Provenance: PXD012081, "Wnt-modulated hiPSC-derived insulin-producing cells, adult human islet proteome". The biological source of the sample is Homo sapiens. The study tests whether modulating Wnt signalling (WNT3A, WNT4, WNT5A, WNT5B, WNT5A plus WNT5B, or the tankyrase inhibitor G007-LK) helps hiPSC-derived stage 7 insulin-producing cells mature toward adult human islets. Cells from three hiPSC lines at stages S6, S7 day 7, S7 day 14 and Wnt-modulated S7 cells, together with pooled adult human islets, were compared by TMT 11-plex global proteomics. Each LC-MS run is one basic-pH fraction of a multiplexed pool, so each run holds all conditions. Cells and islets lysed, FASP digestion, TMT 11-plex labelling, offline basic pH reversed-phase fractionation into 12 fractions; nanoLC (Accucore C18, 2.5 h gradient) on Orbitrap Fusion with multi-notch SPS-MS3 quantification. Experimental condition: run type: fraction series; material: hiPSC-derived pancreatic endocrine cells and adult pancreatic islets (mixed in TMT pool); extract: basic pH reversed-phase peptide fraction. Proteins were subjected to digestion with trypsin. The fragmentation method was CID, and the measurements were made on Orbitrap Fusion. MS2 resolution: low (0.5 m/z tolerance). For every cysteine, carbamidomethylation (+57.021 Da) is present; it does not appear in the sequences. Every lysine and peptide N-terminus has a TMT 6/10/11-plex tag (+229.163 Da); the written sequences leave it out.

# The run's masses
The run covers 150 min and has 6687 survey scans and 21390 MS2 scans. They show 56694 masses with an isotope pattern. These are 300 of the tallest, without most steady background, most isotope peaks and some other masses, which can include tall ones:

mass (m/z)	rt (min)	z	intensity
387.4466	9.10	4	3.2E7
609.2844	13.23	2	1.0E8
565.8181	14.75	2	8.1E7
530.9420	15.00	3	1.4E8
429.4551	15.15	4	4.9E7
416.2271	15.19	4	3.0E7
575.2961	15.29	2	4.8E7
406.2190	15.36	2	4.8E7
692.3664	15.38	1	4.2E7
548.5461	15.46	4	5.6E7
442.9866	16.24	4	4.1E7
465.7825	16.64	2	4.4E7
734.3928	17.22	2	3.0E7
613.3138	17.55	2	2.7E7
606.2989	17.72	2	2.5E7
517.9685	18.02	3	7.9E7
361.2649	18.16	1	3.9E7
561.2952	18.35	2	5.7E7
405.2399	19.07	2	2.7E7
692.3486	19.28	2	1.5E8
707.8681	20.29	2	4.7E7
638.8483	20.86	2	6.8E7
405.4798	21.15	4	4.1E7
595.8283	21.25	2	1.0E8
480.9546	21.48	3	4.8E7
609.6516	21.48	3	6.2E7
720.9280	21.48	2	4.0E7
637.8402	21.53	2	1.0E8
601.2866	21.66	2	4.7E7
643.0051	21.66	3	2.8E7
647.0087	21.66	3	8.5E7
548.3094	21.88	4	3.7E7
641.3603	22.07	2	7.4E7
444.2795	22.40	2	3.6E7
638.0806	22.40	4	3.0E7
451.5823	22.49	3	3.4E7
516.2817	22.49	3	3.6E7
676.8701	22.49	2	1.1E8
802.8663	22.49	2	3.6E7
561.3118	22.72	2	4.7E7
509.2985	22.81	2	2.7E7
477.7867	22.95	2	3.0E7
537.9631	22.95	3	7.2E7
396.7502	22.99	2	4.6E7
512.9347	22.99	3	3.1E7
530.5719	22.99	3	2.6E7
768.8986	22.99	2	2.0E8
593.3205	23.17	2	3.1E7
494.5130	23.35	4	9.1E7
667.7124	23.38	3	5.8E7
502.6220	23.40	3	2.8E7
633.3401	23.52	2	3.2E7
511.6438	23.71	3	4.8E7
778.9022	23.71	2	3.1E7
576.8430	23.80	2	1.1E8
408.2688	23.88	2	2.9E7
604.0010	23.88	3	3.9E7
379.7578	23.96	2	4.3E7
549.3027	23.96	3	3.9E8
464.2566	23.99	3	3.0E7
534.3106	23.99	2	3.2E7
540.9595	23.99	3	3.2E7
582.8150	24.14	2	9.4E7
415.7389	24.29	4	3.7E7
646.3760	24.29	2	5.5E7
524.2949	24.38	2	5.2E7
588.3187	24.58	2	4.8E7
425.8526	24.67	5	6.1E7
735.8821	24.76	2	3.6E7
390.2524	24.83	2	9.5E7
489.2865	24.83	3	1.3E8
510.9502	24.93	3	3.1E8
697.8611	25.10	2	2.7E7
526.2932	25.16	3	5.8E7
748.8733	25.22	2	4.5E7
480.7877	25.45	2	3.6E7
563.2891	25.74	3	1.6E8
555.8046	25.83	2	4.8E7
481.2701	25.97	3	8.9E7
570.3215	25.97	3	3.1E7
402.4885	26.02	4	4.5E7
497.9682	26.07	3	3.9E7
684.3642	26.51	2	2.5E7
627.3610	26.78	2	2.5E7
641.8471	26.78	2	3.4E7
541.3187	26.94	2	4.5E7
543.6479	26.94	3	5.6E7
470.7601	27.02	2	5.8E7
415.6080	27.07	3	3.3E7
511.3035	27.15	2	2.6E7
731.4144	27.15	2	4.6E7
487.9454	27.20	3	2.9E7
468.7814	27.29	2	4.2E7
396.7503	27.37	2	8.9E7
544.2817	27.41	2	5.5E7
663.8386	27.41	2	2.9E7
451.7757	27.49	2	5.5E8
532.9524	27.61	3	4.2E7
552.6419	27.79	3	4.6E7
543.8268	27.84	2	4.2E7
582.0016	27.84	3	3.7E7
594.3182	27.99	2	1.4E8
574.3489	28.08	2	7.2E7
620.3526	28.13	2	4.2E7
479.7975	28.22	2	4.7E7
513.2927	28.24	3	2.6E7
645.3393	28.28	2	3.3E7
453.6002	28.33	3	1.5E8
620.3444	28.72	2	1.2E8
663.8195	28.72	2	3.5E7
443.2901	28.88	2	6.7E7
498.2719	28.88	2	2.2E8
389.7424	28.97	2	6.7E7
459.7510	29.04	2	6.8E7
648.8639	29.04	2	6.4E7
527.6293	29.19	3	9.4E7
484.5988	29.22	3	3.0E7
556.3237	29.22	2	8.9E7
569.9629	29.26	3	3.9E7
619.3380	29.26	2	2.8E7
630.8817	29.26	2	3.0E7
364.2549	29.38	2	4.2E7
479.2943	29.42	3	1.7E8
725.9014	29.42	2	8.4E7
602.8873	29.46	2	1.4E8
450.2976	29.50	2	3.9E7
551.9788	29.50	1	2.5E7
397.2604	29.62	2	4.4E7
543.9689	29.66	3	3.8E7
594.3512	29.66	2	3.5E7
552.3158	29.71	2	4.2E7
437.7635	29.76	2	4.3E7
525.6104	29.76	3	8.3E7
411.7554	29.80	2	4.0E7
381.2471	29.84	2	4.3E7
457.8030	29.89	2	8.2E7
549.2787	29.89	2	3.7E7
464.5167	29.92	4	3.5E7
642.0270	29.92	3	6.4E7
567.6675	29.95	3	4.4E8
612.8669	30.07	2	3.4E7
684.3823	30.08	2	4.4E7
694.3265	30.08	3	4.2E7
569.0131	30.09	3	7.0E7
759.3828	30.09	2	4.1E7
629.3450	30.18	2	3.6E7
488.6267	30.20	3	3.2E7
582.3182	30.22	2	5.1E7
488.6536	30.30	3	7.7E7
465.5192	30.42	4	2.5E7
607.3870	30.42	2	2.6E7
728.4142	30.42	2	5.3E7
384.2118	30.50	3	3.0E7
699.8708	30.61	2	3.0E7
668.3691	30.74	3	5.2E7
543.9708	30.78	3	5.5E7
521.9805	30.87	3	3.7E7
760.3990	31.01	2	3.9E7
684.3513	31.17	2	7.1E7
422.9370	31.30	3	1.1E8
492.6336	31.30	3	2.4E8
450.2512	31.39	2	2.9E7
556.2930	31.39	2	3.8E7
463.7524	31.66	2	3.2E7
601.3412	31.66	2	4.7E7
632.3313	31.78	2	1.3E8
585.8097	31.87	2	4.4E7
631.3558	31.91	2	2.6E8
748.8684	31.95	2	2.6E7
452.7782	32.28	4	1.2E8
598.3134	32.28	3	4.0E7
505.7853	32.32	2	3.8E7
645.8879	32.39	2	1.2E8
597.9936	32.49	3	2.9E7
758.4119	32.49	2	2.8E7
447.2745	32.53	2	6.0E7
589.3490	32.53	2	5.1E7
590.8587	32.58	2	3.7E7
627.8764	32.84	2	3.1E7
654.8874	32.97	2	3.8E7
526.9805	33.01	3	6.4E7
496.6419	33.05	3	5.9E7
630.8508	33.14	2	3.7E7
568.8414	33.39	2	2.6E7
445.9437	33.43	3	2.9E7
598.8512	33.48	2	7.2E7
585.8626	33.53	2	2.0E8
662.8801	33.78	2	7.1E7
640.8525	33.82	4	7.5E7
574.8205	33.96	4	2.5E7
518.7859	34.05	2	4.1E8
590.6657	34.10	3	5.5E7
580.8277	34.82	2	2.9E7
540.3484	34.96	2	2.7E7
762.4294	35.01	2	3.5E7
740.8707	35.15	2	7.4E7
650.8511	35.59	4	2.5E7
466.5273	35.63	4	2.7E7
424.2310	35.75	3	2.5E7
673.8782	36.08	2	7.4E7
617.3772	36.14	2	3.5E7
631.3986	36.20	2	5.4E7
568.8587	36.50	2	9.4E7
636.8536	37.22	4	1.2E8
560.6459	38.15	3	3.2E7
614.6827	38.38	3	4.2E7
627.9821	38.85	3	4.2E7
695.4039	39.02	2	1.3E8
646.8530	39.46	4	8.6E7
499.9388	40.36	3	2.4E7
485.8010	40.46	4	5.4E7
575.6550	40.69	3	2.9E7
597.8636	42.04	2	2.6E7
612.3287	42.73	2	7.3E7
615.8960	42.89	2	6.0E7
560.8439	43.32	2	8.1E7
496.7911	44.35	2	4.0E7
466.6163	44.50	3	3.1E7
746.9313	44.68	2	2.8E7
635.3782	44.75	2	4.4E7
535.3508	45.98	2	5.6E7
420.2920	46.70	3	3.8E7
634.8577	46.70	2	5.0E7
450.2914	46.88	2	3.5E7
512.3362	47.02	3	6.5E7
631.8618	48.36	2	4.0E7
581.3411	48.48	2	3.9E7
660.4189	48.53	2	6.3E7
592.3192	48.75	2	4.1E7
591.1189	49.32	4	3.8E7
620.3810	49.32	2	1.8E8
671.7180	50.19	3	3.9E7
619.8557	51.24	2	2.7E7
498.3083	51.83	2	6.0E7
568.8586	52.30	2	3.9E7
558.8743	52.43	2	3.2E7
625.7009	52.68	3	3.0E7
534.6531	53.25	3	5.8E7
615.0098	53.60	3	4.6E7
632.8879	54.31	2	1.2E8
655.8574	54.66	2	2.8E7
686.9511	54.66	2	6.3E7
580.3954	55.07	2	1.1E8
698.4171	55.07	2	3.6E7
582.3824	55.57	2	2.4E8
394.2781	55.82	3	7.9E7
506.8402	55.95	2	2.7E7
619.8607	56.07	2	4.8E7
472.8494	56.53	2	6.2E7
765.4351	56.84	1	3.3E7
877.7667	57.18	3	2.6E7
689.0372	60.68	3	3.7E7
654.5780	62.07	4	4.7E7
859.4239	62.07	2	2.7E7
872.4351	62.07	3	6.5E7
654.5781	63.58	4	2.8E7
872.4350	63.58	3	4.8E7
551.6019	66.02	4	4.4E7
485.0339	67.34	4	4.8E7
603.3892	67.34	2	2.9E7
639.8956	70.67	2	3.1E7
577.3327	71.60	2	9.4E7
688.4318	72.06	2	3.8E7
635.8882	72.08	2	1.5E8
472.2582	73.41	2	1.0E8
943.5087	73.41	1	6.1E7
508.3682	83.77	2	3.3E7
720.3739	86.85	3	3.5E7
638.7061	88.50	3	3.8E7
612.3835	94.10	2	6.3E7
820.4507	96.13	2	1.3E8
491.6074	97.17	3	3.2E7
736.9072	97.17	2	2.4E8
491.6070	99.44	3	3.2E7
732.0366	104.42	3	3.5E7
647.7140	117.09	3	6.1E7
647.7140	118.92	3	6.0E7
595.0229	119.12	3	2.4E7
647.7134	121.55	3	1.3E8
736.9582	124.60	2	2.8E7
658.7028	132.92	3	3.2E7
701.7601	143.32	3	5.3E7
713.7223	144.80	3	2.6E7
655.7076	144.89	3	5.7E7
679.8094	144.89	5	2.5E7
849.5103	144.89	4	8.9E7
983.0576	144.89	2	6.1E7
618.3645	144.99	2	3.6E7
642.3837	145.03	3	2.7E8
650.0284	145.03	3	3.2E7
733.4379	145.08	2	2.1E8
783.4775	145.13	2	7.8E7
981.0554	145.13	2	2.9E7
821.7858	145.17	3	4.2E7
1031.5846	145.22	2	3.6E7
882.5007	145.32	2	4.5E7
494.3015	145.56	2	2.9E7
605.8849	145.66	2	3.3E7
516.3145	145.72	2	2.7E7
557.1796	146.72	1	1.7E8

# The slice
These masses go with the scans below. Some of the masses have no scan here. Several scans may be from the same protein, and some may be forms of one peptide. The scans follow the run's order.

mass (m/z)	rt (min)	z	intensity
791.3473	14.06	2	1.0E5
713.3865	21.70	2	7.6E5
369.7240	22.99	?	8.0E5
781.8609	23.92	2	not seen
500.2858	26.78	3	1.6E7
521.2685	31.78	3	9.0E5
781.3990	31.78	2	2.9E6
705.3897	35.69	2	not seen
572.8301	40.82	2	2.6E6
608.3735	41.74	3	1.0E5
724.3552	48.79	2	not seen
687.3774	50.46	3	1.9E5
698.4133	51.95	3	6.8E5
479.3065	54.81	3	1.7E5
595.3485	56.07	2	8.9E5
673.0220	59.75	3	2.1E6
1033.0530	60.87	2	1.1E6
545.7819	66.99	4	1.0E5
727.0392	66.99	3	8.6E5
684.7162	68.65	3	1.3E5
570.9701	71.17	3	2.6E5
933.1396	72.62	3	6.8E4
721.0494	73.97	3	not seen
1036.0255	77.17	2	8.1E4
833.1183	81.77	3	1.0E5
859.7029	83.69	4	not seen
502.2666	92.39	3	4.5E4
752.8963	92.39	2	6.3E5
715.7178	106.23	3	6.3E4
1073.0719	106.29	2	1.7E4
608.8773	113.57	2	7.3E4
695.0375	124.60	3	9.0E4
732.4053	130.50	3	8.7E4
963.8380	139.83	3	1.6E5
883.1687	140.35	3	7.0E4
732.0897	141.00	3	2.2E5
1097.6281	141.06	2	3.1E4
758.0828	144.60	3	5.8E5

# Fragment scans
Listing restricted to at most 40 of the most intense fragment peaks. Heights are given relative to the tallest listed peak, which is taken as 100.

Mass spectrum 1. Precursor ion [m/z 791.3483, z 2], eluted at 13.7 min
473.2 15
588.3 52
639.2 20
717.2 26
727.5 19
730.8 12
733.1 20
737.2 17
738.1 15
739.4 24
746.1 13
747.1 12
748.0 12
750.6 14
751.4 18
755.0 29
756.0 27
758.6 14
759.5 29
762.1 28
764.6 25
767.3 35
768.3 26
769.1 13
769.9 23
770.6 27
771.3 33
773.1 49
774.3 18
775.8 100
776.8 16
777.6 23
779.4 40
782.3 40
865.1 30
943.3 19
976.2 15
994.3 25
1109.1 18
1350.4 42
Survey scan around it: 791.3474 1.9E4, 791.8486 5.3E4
Peptide call: AGDDEPEYEDGR (confident, 99%)
Ions assigned:
639.2	y5
865.1	y7
994.3	y8
1109.1	y9
473.2	b3
588.3	b4
717.2	b5
943.3	b7
1350.4	b10
976.2	y8-H2O
782.3	parent-H2O(2+)

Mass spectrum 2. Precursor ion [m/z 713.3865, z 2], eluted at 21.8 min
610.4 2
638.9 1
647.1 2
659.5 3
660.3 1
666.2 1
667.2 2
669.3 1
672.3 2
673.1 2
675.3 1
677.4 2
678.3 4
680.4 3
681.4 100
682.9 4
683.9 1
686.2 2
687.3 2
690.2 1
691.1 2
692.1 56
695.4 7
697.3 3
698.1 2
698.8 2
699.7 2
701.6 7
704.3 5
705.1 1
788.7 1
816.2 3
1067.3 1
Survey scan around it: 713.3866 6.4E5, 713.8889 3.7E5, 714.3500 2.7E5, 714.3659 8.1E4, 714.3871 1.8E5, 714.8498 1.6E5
Peptide call: ETNIESM[Oxidation]K (probable, 90%)
Ions assigned:
687.3	b4
816.2	b5
704.3	parent-H2O(2+)

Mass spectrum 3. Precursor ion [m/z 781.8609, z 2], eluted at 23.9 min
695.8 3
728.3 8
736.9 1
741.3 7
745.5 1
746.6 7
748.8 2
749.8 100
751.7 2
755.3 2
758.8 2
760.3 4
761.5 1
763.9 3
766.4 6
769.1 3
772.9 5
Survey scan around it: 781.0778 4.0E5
Peptide call: DNYFM[Oxidation]TQNER (possible, 60%)
Ions assigned:
741.3	a4

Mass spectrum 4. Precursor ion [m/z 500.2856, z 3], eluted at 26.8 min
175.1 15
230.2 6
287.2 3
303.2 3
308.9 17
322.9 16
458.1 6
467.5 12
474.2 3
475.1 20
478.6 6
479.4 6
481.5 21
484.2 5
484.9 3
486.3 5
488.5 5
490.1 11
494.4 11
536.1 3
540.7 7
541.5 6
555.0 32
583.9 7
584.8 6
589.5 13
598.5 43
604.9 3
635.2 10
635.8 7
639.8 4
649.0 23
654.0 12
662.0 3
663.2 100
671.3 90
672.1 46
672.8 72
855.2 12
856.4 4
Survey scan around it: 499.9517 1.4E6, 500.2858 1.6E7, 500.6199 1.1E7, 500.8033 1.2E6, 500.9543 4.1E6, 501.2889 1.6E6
Peptide call: GKPGYFSER (confident, 98%)
Ions assigned:
175.1	y1
855.2	y7
287.2	b1
322.9	b2(2+)
481.5	b5(2+)
555.0	b6(2+)
598.5	b7(2+)
663.2	b8(2+)
589.5	b7-H2O(2+)
654.0	b8-H2O(2+)
494.4	parent-H2O(3+)

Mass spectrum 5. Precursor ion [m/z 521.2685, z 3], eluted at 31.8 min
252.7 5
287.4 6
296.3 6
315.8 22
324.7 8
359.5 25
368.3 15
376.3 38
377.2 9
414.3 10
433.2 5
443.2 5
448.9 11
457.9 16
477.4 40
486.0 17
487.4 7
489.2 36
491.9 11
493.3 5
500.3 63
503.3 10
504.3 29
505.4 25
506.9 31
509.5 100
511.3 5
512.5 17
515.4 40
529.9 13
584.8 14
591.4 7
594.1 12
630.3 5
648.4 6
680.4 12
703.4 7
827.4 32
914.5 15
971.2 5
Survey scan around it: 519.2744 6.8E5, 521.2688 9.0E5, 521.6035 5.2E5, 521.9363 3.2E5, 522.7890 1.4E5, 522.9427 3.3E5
Peptide call: DDYGFSGSQK (confident, 99%)
Ions assigned:
376.3	y1
504.3	y2
252.7	y2(2+)
591.4	y3
296.3	y3(2+)
648.4	y4
324.7	y4(2+)
368.3	y5(2+)
680.4	b4
827.4	b5
414.3	b5(2+)
914.5	b6
457.9	b6(2+)
529.9	b8(2+)
594.1	b9(2+)
487.4	y2-NH3
443.2	b2-NH3
448.9	b6-H2O(2+)
477.4	b7-H2O(2+)
584.8	b9-H2O(2+)
515.4	parent-H2O(3+)
377.2	y1 M+1

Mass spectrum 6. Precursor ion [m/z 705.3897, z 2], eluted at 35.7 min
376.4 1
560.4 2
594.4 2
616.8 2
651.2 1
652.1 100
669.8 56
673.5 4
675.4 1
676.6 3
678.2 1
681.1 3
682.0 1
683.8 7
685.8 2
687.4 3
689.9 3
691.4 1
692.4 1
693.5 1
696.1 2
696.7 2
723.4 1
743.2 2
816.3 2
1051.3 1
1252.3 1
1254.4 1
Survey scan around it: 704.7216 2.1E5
Peptide call: ETNIESMK (confident, 99%)
Ions assigned:
594.4	y3
687.4	b4

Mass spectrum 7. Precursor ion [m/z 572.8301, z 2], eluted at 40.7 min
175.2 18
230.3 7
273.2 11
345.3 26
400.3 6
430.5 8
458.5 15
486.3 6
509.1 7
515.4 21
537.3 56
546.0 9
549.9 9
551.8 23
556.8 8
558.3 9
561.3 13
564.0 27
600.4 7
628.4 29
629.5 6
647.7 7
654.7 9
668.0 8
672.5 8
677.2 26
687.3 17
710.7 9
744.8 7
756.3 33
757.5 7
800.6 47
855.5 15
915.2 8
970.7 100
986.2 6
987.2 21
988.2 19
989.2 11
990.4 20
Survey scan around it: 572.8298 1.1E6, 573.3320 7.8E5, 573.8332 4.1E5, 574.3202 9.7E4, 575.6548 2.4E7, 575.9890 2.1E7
Peptide call: DLGIQVDR (confident, 99%)
Ions assigned:
175.2	y1
687.3	y6
800.6	y7
345.3	b1
458.5	b2
515.4	b3
628.4	b4
756.3	b5
855.5	b6
970.7	b7
273.2	y2-NH3
600.4	a4
564.0	parent-H2O(2+)
629.5	b4 M+1
757.5	b5 M+1

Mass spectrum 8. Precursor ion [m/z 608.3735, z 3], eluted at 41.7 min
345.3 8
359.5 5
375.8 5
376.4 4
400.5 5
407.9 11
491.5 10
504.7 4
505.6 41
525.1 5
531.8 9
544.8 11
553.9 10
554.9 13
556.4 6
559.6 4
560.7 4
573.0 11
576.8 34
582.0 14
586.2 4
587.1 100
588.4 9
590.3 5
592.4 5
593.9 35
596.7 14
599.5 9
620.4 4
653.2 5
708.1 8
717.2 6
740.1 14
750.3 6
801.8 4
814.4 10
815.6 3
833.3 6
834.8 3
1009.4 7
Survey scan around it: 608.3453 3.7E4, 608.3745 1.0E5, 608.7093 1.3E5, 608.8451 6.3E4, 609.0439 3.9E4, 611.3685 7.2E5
Peptide call: DPKPLPPPM[Oxidation]K (confident, 98%)
Ions assigned:
717.2	y4
814.4	y5
407.9	y5(2+)
740.1	y9(2+)
1009.4	b5
505.6	b5(2+)
553.9	b6(2+)
544.8	b6-H2O(2+)

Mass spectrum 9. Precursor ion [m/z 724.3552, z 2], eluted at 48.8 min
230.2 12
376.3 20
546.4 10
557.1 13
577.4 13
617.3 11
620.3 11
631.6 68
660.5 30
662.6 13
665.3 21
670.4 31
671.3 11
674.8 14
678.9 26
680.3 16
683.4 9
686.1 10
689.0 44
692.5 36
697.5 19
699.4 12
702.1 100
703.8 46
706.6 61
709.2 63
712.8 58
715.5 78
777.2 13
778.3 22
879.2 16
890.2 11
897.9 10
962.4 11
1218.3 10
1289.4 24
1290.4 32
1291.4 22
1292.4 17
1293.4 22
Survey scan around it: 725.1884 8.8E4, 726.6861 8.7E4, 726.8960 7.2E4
Peptide call: GCAFLTYCAR (probable, 90%)
Ions assigned:
670.4	y5
665.3	b4
778.3	b5
879.2	b6
715.5	parent-H2O(2+)
671.3	y5 M+1

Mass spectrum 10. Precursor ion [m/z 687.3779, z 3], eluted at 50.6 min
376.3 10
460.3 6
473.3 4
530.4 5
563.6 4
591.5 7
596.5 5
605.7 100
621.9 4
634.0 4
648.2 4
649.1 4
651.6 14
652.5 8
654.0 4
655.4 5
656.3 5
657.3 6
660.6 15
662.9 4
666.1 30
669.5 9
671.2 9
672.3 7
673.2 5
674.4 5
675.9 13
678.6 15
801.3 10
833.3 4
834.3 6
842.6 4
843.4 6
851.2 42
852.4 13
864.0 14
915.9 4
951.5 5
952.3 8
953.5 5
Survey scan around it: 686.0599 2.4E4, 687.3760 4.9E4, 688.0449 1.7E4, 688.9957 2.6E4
Peptide call: DDIYDPTYKDK (probable, 90%)
Ions assigned:
376.3	y1
605.7	y6(2+)
662.9	y7(2+)
801.3	y9(2+)
460.3	b2
851.2	b5
473.3	y2-H2O
852.4	b5 M+1

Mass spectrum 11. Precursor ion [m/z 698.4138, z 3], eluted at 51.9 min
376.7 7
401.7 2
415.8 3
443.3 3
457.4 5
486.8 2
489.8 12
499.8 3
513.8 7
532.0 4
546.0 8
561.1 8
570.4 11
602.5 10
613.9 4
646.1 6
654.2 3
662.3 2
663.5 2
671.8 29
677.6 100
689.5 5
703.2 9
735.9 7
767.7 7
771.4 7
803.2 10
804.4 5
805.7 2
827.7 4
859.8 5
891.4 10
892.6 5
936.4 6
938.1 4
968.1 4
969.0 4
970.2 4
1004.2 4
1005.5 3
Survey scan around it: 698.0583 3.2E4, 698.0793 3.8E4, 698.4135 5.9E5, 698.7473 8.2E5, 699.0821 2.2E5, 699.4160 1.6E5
Peptide call: KQNM[Oxidation]ILSDEAIK (confident, 99%)
Ions assigned:
689.5	y4
804.4	y5
891.4	y6
703.2	b8(2+)
767.7	b9(2+)
803.2	b10(2+)
859.8	b11(2+)

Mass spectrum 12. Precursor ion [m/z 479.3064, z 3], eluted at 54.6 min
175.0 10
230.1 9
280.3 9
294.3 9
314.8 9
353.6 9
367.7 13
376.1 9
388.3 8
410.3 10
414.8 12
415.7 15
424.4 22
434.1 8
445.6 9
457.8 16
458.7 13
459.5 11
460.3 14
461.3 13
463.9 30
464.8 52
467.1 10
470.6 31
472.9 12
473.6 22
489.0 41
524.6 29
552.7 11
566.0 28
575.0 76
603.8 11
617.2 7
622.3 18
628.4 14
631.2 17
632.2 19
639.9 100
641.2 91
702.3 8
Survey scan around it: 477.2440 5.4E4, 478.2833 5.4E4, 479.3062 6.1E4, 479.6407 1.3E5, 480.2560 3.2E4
Peptide call: KFLEATLR (confident, 99%)
Ions assigned:
175.0	y1
460.3	y4
702.3	y6
294.3	b1(2+)
367.7	b2(2+)
424.4	b3(2+)
489.0	b4(2+)
524.6	b5(2+)
575.0	b6(2+)
566.0	b6-H2O(2+)
473.6	parent-H2O(3+)

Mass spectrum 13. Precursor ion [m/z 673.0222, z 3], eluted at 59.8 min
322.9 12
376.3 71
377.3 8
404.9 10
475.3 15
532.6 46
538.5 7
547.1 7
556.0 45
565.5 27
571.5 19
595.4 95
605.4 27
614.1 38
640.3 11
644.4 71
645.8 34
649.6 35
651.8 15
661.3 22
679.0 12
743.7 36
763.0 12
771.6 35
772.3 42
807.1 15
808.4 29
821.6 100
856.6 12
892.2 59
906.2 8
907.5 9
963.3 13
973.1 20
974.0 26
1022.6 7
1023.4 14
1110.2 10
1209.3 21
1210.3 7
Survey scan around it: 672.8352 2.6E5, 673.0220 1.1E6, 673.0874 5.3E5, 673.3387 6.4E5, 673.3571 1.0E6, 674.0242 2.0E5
Peptide call: VM[Oxidation]NTGSQFVM[Oxidation]EGVK (confident, 99%)
Ions assigned:
376.3	y1
475.3	y2
532.6	y3
661.3	y4
808.4	y5
404.9	y5(2+)
907.5	y6
771.6	y12(2+)
963.3	b7
556.0	b8(2+)
605.4	b9(2+)
679.0	b10(2+)
743.7	b11(2+)
772.3	b12(2+)
821.6	b13(2+)
763.0	b12-H2O(2+) or y12-NH3(2+)
377.3	y1 M+1

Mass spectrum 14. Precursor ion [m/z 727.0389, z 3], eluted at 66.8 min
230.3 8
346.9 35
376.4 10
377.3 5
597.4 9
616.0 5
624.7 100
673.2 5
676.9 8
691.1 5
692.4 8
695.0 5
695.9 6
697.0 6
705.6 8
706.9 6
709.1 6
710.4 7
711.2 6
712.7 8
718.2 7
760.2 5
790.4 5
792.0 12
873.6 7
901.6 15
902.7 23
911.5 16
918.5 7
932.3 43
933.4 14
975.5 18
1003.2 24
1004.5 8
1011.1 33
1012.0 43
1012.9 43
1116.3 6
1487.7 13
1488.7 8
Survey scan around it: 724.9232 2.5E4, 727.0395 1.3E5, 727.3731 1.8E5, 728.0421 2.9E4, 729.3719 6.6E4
Peptide call: FGYYGDALQQDCRK (confident, 99%)
Ions assigned:
376.4	y1
692.4	y3
346.9	y3(2+)
624.7	y8(2+)
710.4	y10(2+)
792.0	y11(2+)
873.6	y12(2+)
597.4	b3
760.2	b4
932.3	b6
1003.2	b7
1116.3	b8
1487.7	b11
902.7	b13(2+)
790.4	y4-NH3
918.5	y5-NH3
975.5	a7
933.4	b6 M+1
1488.7	b11 M+1

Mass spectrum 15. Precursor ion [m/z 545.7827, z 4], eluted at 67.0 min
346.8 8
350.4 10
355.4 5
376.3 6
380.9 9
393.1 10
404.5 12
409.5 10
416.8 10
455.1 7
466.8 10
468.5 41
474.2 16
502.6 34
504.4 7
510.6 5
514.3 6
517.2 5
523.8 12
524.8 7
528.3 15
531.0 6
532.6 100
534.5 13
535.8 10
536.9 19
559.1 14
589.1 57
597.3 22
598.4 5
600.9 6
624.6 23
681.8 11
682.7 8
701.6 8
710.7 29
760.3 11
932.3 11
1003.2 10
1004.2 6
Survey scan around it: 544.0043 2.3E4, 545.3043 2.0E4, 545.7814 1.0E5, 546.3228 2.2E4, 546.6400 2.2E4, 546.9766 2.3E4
Peptide call: FGYYGDALQQDCRK isolated at M+1 (confident, 99%)
Ions assigned:
376.3	y1
346.8	y3(2+)
404.5	y4(2+)
468.5	y5(2+)
589.1	y7(2+)
393.1	y7(3+)
624.6	y8(2+)
416.8	y8(3+)
681.8	y9(2+)
455.1	y9(3+)
710.7	y10(2+)
474.2	y10(3+)
528.3	y11(3+)
597.3	b3
760.3	b4
932.3	b6
466.8	b6(2+)
502.6	b7(2+)
559.1	b8(2+)
514.3	y2-H2O
532.6	y2 or y6(2+)
598.4	b3 M+1

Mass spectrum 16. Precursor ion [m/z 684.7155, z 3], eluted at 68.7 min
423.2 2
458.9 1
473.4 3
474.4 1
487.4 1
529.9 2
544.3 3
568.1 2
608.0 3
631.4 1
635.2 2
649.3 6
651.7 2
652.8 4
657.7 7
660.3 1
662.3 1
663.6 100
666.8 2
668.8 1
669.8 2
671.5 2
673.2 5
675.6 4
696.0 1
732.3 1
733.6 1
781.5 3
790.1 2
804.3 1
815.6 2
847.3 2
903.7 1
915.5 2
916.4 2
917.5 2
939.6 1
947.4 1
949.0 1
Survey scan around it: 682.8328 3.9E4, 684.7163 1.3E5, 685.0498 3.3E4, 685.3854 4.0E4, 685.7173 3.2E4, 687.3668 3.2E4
Peptide call: EKEAGLQM[Oxidation]FGQLAR (probable, 90%)
Ions assigned:
544.3	y5
608.0	b7(2+)

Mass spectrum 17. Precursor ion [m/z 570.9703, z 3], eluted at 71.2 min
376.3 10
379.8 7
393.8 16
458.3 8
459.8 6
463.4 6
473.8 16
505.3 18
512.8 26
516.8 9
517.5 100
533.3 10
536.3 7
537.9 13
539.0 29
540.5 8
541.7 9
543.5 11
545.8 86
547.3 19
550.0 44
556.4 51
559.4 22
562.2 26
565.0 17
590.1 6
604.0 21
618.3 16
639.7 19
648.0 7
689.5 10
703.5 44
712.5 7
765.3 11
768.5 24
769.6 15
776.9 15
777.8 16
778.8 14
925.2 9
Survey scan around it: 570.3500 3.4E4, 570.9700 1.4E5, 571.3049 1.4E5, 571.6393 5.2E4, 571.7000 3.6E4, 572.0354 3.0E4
Peptide call: RLGTECFLAQMR (confident, 99%)
Ions assigned:
505.3	y4
618.3	y5
765.3	y6
463.4	y7(2+)
556.4	b3
393.8	b5(2+)
473.8	b6(2+)
547.3	b7(2+)
604.0	b8(2+)
639.7	b9(2+)
703.5	b10(2+)
768.5	b5-H2O
565.0	parent-H2O(3+)
769.6	b5-H2O M+1

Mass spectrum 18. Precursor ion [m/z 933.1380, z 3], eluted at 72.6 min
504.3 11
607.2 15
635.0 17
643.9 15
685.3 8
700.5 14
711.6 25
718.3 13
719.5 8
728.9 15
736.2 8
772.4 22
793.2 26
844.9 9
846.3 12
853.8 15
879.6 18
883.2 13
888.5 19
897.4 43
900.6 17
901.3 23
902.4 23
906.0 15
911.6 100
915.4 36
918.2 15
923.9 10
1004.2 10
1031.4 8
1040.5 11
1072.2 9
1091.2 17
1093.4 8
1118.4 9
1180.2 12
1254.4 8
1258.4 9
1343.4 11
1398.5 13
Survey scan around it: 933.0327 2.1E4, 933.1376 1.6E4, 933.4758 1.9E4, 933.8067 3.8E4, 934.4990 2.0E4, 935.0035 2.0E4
Peptide call: RILQACGGNSLGSYSASQGVNCIR (probable, 90%)
Ions assigned:
718.3	y6
846.3	y7
1004.2	y9
1254.4	y11
1398.5	y13
1093.4	y21(2+)
643.9	b10(2+)
728.9	b12(2+)
772.4	b13(2+)
853.8	b14(2+)
897.4	b15(2+)
1040.5	b18(2+)
1118.4	b20(2+)
915.4	y8-H2O
844.9	b14-H2O(2+)
888.5	b15-H2O(2+)
923.9	b16-H2O(2+)
1031.4	b18-H2O(2+)

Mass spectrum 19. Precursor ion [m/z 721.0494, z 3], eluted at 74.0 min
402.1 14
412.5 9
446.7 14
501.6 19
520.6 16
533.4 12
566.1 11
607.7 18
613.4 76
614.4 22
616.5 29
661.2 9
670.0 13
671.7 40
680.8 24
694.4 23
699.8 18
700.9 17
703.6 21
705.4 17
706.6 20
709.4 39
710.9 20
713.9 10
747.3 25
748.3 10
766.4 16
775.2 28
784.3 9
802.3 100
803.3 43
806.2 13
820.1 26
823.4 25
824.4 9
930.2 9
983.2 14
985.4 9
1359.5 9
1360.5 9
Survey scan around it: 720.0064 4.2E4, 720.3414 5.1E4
Peptide call: LAAQPLCM[Oxidation]TQPTASGTLR (confident, 99%)
Ions assigned:
533.4	y5
705.4	y7
802.3	y8
670.0	y12(2+)
775.2	y14(2+)
613.4	b4
823.4	b6
616.5	b9(2+)
1359.5	b10
680.8	b10(2+)
784.3	y8-H2O
671.7	b10-H2O(2+)
614.4	b4 M+1
803.3	y8 M+1
824.4	b6 M+1
1360.5	b10 M+1

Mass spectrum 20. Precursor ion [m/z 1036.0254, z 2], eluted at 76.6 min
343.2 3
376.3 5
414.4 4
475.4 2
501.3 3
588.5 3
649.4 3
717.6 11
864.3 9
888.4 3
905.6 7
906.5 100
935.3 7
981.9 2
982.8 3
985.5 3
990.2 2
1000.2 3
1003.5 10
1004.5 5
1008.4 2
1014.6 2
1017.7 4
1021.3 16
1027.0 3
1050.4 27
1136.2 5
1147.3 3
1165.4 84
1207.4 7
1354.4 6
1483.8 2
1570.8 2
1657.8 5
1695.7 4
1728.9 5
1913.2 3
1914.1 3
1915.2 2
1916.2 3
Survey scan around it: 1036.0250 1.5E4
Peptide call: IASSEFADDPCSSVK (confident, 99%)
Ions assigned:
376.3	y1
475.4	y2
649.4	y4
906.5	y6
1021.3	y7
1207.4	y9
1354.4	y10
1483.8	y11
1570.8	y12
1657.8	y13
1728.9	y14
343.2	b1
414.4	b2
501.3	b3
588.5	b4
717.6	b5
864.3	b6
935.3	b7
1050.4	b8
1165.4	b9
1695.7	b14
888.4	y6-H2O
1003.5	y7-H2O
1147.3	b9-H2O
1027.0	parent-H2O(2+)

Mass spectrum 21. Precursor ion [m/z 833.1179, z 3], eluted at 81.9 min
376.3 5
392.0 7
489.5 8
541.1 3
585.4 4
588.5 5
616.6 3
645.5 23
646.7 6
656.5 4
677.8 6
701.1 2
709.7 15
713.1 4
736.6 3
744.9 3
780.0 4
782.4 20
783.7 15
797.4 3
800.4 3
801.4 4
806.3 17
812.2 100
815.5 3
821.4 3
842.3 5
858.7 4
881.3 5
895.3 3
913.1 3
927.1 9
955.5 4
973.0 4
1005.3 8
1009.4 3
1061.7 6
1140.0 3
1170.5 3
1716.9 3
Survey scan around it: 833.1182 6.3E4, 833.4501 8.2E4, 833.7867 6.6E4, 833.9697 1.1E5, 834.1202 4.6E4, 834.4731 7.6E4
Peptide call: VQQAGEM[Oxidation]QNWAQVHGVLK (confident, 99%)
Ions assigned:
376.3	y1
489.5	y2
588.5	y3
645.5	y4
782.4	y5
392.0	y5(2+)
541.1	y8(2+)
585.4	b3
656.5	b4
842.3	b6
616.6	b9(2+)
709.7	b10(2+)
744.9	b11(2+)
858.7	b13(2+)
927.1	b14(2+)
955.5	b15(2+)
1005.3	b16(2+)
1061.7	b17(2+)
646.7	y4 M+1

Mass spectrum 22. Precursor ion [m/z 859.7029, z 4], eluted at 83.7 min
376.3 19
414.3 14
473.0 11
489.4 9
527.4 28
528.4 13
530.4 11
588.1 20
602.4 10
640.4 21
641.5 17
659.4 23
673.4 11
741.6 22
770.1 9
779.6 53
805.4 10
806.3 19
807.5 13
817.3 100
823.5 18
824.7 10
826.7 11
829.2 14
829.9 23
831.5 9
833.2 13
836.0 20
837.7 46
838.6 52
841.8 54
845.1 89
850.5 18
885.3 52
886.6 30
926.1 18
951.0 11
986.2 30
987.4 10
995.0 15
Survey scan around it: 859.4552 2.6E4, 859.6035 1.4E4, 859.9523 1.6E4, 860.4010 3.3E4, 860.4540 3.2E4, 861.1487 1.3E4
Peptide call: NKQDDDLNCEPLSPHNITPEPVSK isolated at M+1 (probable, 95%)
Ions assigned:
376.3	y1
659.4	y4
885.3	y6
473.0	b4(2+)
530.4	b5(2+)
951.0	b12(2+)
779.6	b16(3+)
817.3	b17(3+)
673.4	a2

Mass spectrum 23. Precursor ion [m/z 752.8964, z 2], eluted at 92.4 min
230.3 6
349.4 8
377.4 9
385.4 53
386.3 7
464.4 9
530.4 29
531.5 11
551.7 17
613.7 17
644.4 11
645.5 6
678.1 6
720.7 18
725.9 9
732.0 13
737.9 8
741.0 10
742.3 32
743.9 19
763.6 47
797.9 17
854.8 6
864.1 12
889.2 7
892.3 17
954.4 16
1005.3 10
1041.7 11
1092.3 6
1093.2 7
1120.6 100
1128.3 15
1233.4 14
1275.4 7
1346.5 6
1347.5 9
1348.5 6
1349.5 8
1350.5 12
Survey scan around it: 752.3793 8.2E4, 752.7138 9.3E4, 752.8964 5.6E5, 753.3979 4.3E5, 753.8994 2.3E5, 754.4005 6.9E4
Peptide call: FSSPDEIDLPR (confident, 99%)
Ions assigned:
385.4	y3
613.7	y5
742.3	y6
954.4	y8
1041.7	y9
377.4	b1
464.4	b2
763.6	b5
1120.6	b8
349.4	a1
743.9	parent-H2O(2+)
386.3	y3 M+1

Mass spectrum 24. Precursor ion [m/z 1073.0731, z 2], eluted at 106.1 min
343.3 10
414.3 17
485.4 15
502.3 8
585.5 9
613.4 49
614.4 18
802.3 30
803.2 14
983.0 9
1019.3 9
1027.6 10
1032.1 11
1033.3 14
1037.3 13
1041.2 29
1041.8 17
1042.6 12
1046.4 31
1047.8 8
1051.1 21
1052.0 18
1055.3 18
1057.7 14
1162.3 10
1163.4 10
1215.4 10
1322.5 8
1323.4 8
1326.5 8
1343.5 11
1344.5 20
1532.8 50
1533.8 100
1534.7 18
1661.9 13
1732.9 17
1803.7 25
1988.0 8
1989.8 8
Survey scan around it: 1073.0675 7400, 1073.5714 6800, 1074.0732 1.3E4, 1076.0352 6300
Compared with scan 19, the neutral mass is about 15.99 Da lighter. The peaks in common include scan 19's b4 and y8. Moved by the same mass: that scan's b10 to 1343.5.
Peptide call: LAAQPLCMTQPTASGTLR (probable, 90%)
Ions assigned:
802.3	y8
1322.5	y12
1532.8	y14
343.3	b1
414.3	b2
485.4	b3
613.4	b4
1215.4	b9
1343.5	b10
1326.5	b10-NH3
585.5	a4
614.4	b4 M+1
803.2	y8 M+1

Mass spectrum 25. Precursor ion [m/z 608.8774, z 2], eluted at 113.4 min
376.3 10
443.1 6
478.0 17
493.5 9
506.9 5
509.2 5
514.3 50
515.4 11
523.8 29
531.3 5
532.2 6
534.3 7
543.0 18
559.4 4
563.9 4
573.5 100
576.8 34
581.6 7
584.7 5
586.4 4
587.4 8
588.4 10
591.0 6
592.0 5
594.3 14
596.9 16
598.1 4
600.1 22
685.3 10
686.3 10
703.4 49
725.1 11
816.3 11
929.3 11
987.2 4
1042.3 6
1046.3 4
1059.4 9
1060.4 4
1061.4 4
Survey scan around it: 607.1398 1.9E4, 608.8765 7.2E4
Peptide call: SASLDLLLR (confident, 99%)
Ions assigned:
514.3	y4
588.4	b4
703.4	b5
816.3	b6
929.3	b7
685.3	b5-H2O
600.1	parent-H2O(2+)
515.4	y4 M+1

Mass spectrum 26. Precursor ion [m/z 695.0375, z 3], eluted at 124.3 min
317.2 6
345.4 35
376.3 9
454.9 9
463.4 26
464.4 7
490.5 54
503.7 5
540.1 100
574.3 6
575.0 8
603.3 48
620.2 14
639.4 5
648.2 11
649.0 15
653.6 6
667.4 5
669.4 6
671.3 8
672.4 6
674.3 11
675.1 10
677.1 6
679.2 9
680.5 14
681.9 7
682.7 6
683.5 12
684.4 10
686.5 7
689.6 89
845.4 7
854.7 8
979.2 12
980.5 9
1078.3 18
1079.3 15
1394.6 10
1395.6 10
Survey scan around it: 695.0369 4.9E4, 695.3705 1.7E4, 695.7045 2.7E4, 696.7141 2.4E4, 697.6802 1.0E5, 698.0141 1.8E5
Peptide call: IVDGM[Oxidation]FAVCGVPESK (probable, 90%)
Ions assigned:
376.3	y1
463.4	y2
345.4	y4(2+)
503.7	y7(2+)
454.9	b6(2+)
490.5	b7(2+)
540.1	b8(2+)
620.2	b9(2+)
648.2	b10(2+)
1394.6	b11
854.7	b14(2+)
574.3	y3-H2O
671.3	y4-H2O
639.4	b10-H2O(2+)
464.4	y2 M+1
1395.6	b11 M+1

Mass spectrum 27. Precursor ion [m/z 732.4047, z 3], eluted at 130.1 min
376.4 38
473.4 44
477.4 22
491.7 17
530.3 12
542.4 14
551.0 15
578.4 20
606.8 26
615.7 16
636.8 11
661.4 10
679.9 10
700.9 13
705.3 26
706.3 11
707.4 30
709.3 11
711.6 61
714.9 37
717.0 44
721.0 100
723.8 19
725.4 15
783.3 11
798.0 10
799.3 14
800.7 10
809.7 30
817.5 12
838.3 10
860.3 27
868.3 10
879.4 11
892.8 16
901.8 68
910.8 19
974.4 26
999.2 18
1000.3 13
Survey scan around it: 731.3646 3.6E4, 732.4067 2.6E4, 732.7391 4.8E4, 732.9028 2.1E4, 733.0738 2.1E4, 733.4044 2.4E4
Peptide call: QQEIASITEQLM[Oxidation]TTK (confident, 99%)
Ions assigned:
376.4	y1
477.4	y2
578.4	y3
725.4	y4
838.3	y5
799.3	b5
551.0	b8(2+)
809.7	b12(2+)
860.3	b13(2+)
707.4	y4-H2O
901.8	b14-H2O(2+)

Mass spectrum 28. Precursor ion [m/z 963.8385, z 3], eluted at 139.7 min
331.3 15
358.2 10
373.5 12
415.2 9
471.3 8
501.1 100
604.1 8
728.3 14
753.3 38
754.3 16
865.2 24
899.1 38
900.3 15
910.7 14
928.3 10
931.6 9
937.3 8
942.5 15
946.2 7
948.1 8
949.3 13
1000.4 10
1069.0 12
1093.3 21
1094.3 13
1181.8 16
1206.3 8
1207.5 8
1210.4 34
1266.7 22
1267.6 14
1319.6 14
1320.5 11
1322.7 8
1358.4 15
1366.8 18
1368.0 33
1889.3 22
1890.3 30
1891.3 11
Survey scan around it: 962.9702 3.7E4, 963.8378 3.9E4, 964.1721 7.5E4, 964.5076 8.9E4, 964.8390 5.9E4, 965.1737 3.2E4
Peptide call: QLGPQPQDIIYYEDGVVPTTDRR (confident, 99%)
Ions assigned:
331.3	y2
373.5	y6(2+)
1000.4	y9
501.1	y9(2+)
899.1	y15(2+)
1069.0	y18(2+)
1181.8	y20(2+)
1210.4	y21(2+)
1266.7	y22(2+)
358.2	b1
471.3	b2
753.3	b5
1093.3	b8
1206.3	b9
604.1	b9(2+)
1319.6	b10
1358.4	b22(2+)
728.3	y6-NH3
754.3	b5 M+1
1094.3	b8 M+1
1320.5	b10 M+1

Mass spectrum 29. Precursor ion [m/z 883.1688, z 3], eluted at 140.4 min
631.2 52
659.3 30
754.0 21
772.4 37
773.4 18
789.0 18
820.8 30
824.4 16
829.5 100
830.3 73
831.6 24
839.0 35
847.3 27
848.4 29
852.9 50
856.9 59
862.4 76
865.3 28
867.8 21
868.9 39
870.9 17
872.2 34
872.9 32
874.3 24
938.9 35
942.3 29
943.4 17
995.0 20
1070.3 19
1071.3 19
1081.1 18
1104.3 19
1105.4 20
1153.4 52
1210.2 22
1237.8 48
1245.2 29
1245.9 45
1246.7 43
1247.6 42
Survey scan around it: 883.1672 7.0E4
Peptide call: LGSTAIGIQTSEGVCLAVEKR (confident, 99%)
Ions assigned:
831.6	y5
938.9	y15(2+)
995.0	y16(2+)
1081.1	y18(2+)
1153.4	y20(2+)
659.3	b5
829.5	b7
852.9	b15(2+)
772.4	b6 or b14(2+)

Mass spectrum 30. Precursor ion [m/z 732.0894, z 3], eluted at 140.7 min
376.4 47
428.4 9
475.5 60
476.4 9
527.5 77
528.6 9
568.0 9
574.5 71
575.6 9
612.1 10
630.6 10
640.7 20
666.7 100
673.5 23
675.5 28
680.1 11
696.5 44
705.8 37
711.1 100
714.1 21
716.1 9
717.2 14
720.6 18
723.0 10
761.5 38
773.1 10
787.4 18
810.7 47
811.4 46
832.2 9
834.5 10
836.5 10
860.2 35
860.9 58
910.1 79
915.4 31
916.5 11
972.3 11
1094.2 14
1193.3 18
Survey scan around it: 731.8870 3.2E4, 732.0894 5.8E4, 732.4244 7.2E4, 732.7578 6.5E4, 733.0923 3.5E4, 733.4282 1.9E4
Peptide call: VVVPYQGPSSDYVVVK (confident, 99%)
Ions assigned:
376.4	y1
475.5	y2
574.5	y3
673.5	y4
836.5	y5
612.1	y9(2+)
640.7	y10(2+)
834.5	y13(2+)
428.4	b2
527.5	b3
787.4	b5
915.4	b6
680.1	b11(2+)
761.5	b12(2+)
860.9	b14(2+)
910.1	b15(2+)
476.4	y2 M+1
528.6	b3 M+1
575.6	y3 M+1
916.5	b6 M+1

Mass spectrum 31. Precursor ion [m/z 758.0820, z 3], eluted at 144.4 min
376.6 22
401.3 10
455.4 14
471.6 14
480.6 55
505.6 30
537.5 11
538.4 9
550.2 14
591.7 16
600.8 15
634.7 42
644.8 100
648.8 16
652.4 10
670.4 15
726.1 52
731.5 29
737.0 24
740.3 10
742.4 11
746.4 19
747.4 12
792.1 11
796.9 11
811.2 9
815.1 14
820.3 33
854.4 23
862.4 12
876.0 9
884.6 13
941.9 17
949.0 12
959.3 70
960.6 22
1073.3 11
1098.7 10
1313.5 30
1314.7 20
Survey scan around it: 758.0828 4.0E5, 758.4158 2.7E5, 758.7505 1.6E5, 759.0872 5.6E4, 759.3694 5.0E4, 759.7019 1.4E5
Peptide call: TSLLPIDETNPDLEEK (confident, 99%)
Ions assigned:
376.6	y1
505.6	y2
634.7	y3
480.6	y6(2+)
537.5	y7(2+)
815.1	y12(2+)
644.8	b4
1098.7	b8
550.2	b8(2+)
600.8	b9(2+)
820.3	b13(2+)
884.6	b14(2+)
591.7	b9-H2O(2+)
648.8	b10-H2O(2+)
811.2	b13-H2O(2+)
941.9	a7 or y6-H2O

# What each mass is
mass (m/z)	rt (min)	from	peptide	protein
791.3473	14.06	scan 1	AGDDEPEYEDGR	DNMT3A
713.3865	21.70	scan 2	ETNIESM[Oxidation]K	DNMT3A
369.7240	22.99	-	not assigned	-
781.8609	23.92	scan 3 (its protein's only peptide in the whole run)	DNYFM[Oxidation]TQNER (uncertain)	ACOX2, if the peptide is right (rests on one peptide)
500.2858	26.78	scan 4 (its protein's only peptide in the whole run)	GKPGYFSER	DDX3Y (rests on one peptide)
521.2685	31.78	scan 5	DDYGFSGSQK	WNK1
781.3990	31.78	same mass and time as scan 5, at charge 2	DDYGFSGSQK	WNK1
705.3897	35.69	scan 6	ETNIESMK	DNMT3A
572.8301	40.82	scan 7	DLGIQVDR	DNMT3A
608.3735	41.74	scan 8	DPKPLPPPM[Oxidation]K	PIK3C3
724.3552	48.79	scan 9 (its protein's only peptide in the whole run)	GCAFLTYCAR	CELF3 (or a close relative) (rests on one peptide)
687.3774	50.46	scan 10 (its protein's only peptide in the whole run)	DDIYDPTYKDK	SCD (rests on one peptide)
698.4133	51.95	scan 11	KQNM[Oxidation]ILSDEAIK	MIA3
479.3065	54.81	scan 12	KFLEATLR	QPCTL
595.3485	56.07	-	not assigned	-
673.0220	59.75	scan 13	VM[Oxidation]NTGSQFVM[Oxidation]EGVK	SCFD1
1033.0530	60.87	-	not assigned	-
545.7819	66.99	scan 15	FGYYGDALQQDCRK isolated at M+1	LAMB1
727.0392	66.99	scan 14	FGYYGDALQQDCRK	LAMB1
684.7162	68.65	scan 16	EKEAGLQM[Oxidation]FGQLAR	UBE4A
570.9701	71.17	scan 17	RLGTECFLAQMR	ZW10
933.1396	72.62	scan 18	RILQACGGNSLGSYSASQGVNCIR	GPT2
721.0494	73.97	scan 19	LAAQPLCM[Oxidation]TQPTASGTLR	RTKN
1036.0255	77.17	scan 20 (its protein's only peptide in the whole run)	IASSEFADDPCSSVK	CTNNA2 (rests on one peptide)
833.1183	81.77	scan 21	VQQAGEM[Oxidation]QNWAQVHGVLK	RTKN
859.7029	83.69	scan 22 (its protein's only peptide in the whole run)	NKQDDDLNCEPLSPHNITPEPVSK isolated at M+1	ATF7IP (rests on one peptide)
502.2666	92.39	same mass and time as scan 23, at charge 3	FSSPDEIDLPR	MIA3
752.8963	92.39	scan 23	FSSPDEIDLPR	MIA3
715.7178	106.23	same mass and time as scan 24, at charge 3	LAAQPLCMTQPTASGTLR	RTKN
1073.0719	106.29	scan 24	LAAQPLCMTQPTASGTLR	RTKN
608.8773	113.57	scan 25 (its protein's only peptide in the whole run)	SASLDLLLR	HERC2 (rests on one peptide)
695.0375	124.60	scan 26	IVDGM[Oxidation]FAVCGVPESK	HARS2
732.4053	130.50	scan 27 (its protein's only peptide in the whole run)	QQEIASITEQLM[Oxidation]TTK	RIF1 (rests on one peptide)
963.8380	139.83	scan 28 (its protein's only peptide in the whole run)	QLGPQPQDIIYYEDGVVPTTDRR	CD7 (rests on one peptide)
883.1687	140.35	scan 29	LGSTAIGIQTSEGVCLAVEKR	PSMA5
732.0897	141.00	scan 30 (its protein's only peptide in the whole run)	VVVPYQGPSSDYVVVK	SORL1 (rests on one peptide)
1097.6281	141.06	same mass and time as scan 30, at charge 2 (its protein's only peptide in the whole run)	VVVPYQGPSSDYVVVK	SORL1 (rests on one peptide)
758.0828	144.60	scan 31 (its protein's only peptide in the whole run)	TSLLPIDETNPDLEEK	ATF7IP (rests on one peptide)

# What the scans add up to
- Scans 1, 2, 6 and 7: 3 peptides of DNA (cytosine-5)-methyltransferase 3A (DNMT3A, Q9Y6K1). These scans cover residues 155-162, 277-288 and 652-659 of its 912 residues.
- Scans 11 and 23: 2 peptides of Transport and Golgi organization protein 1 homolog (MIA3, Q5JRA6). These scans cover residues 632-642 and 1253-1264 of its 1907 residues.
- Scans 19, 21 and 24: 2 peptides of Rhotekin (RTKN, Q9BST9). These scans cover residues 300-335 of its 563 residues.
- Scans 22 and 31: 2 peptides of Activating transcription factor 7-interacting protein 1 (ATF7IP, Q6VMQ6). These scans cover residues 101-124 and 455-470 of its 1270 residues.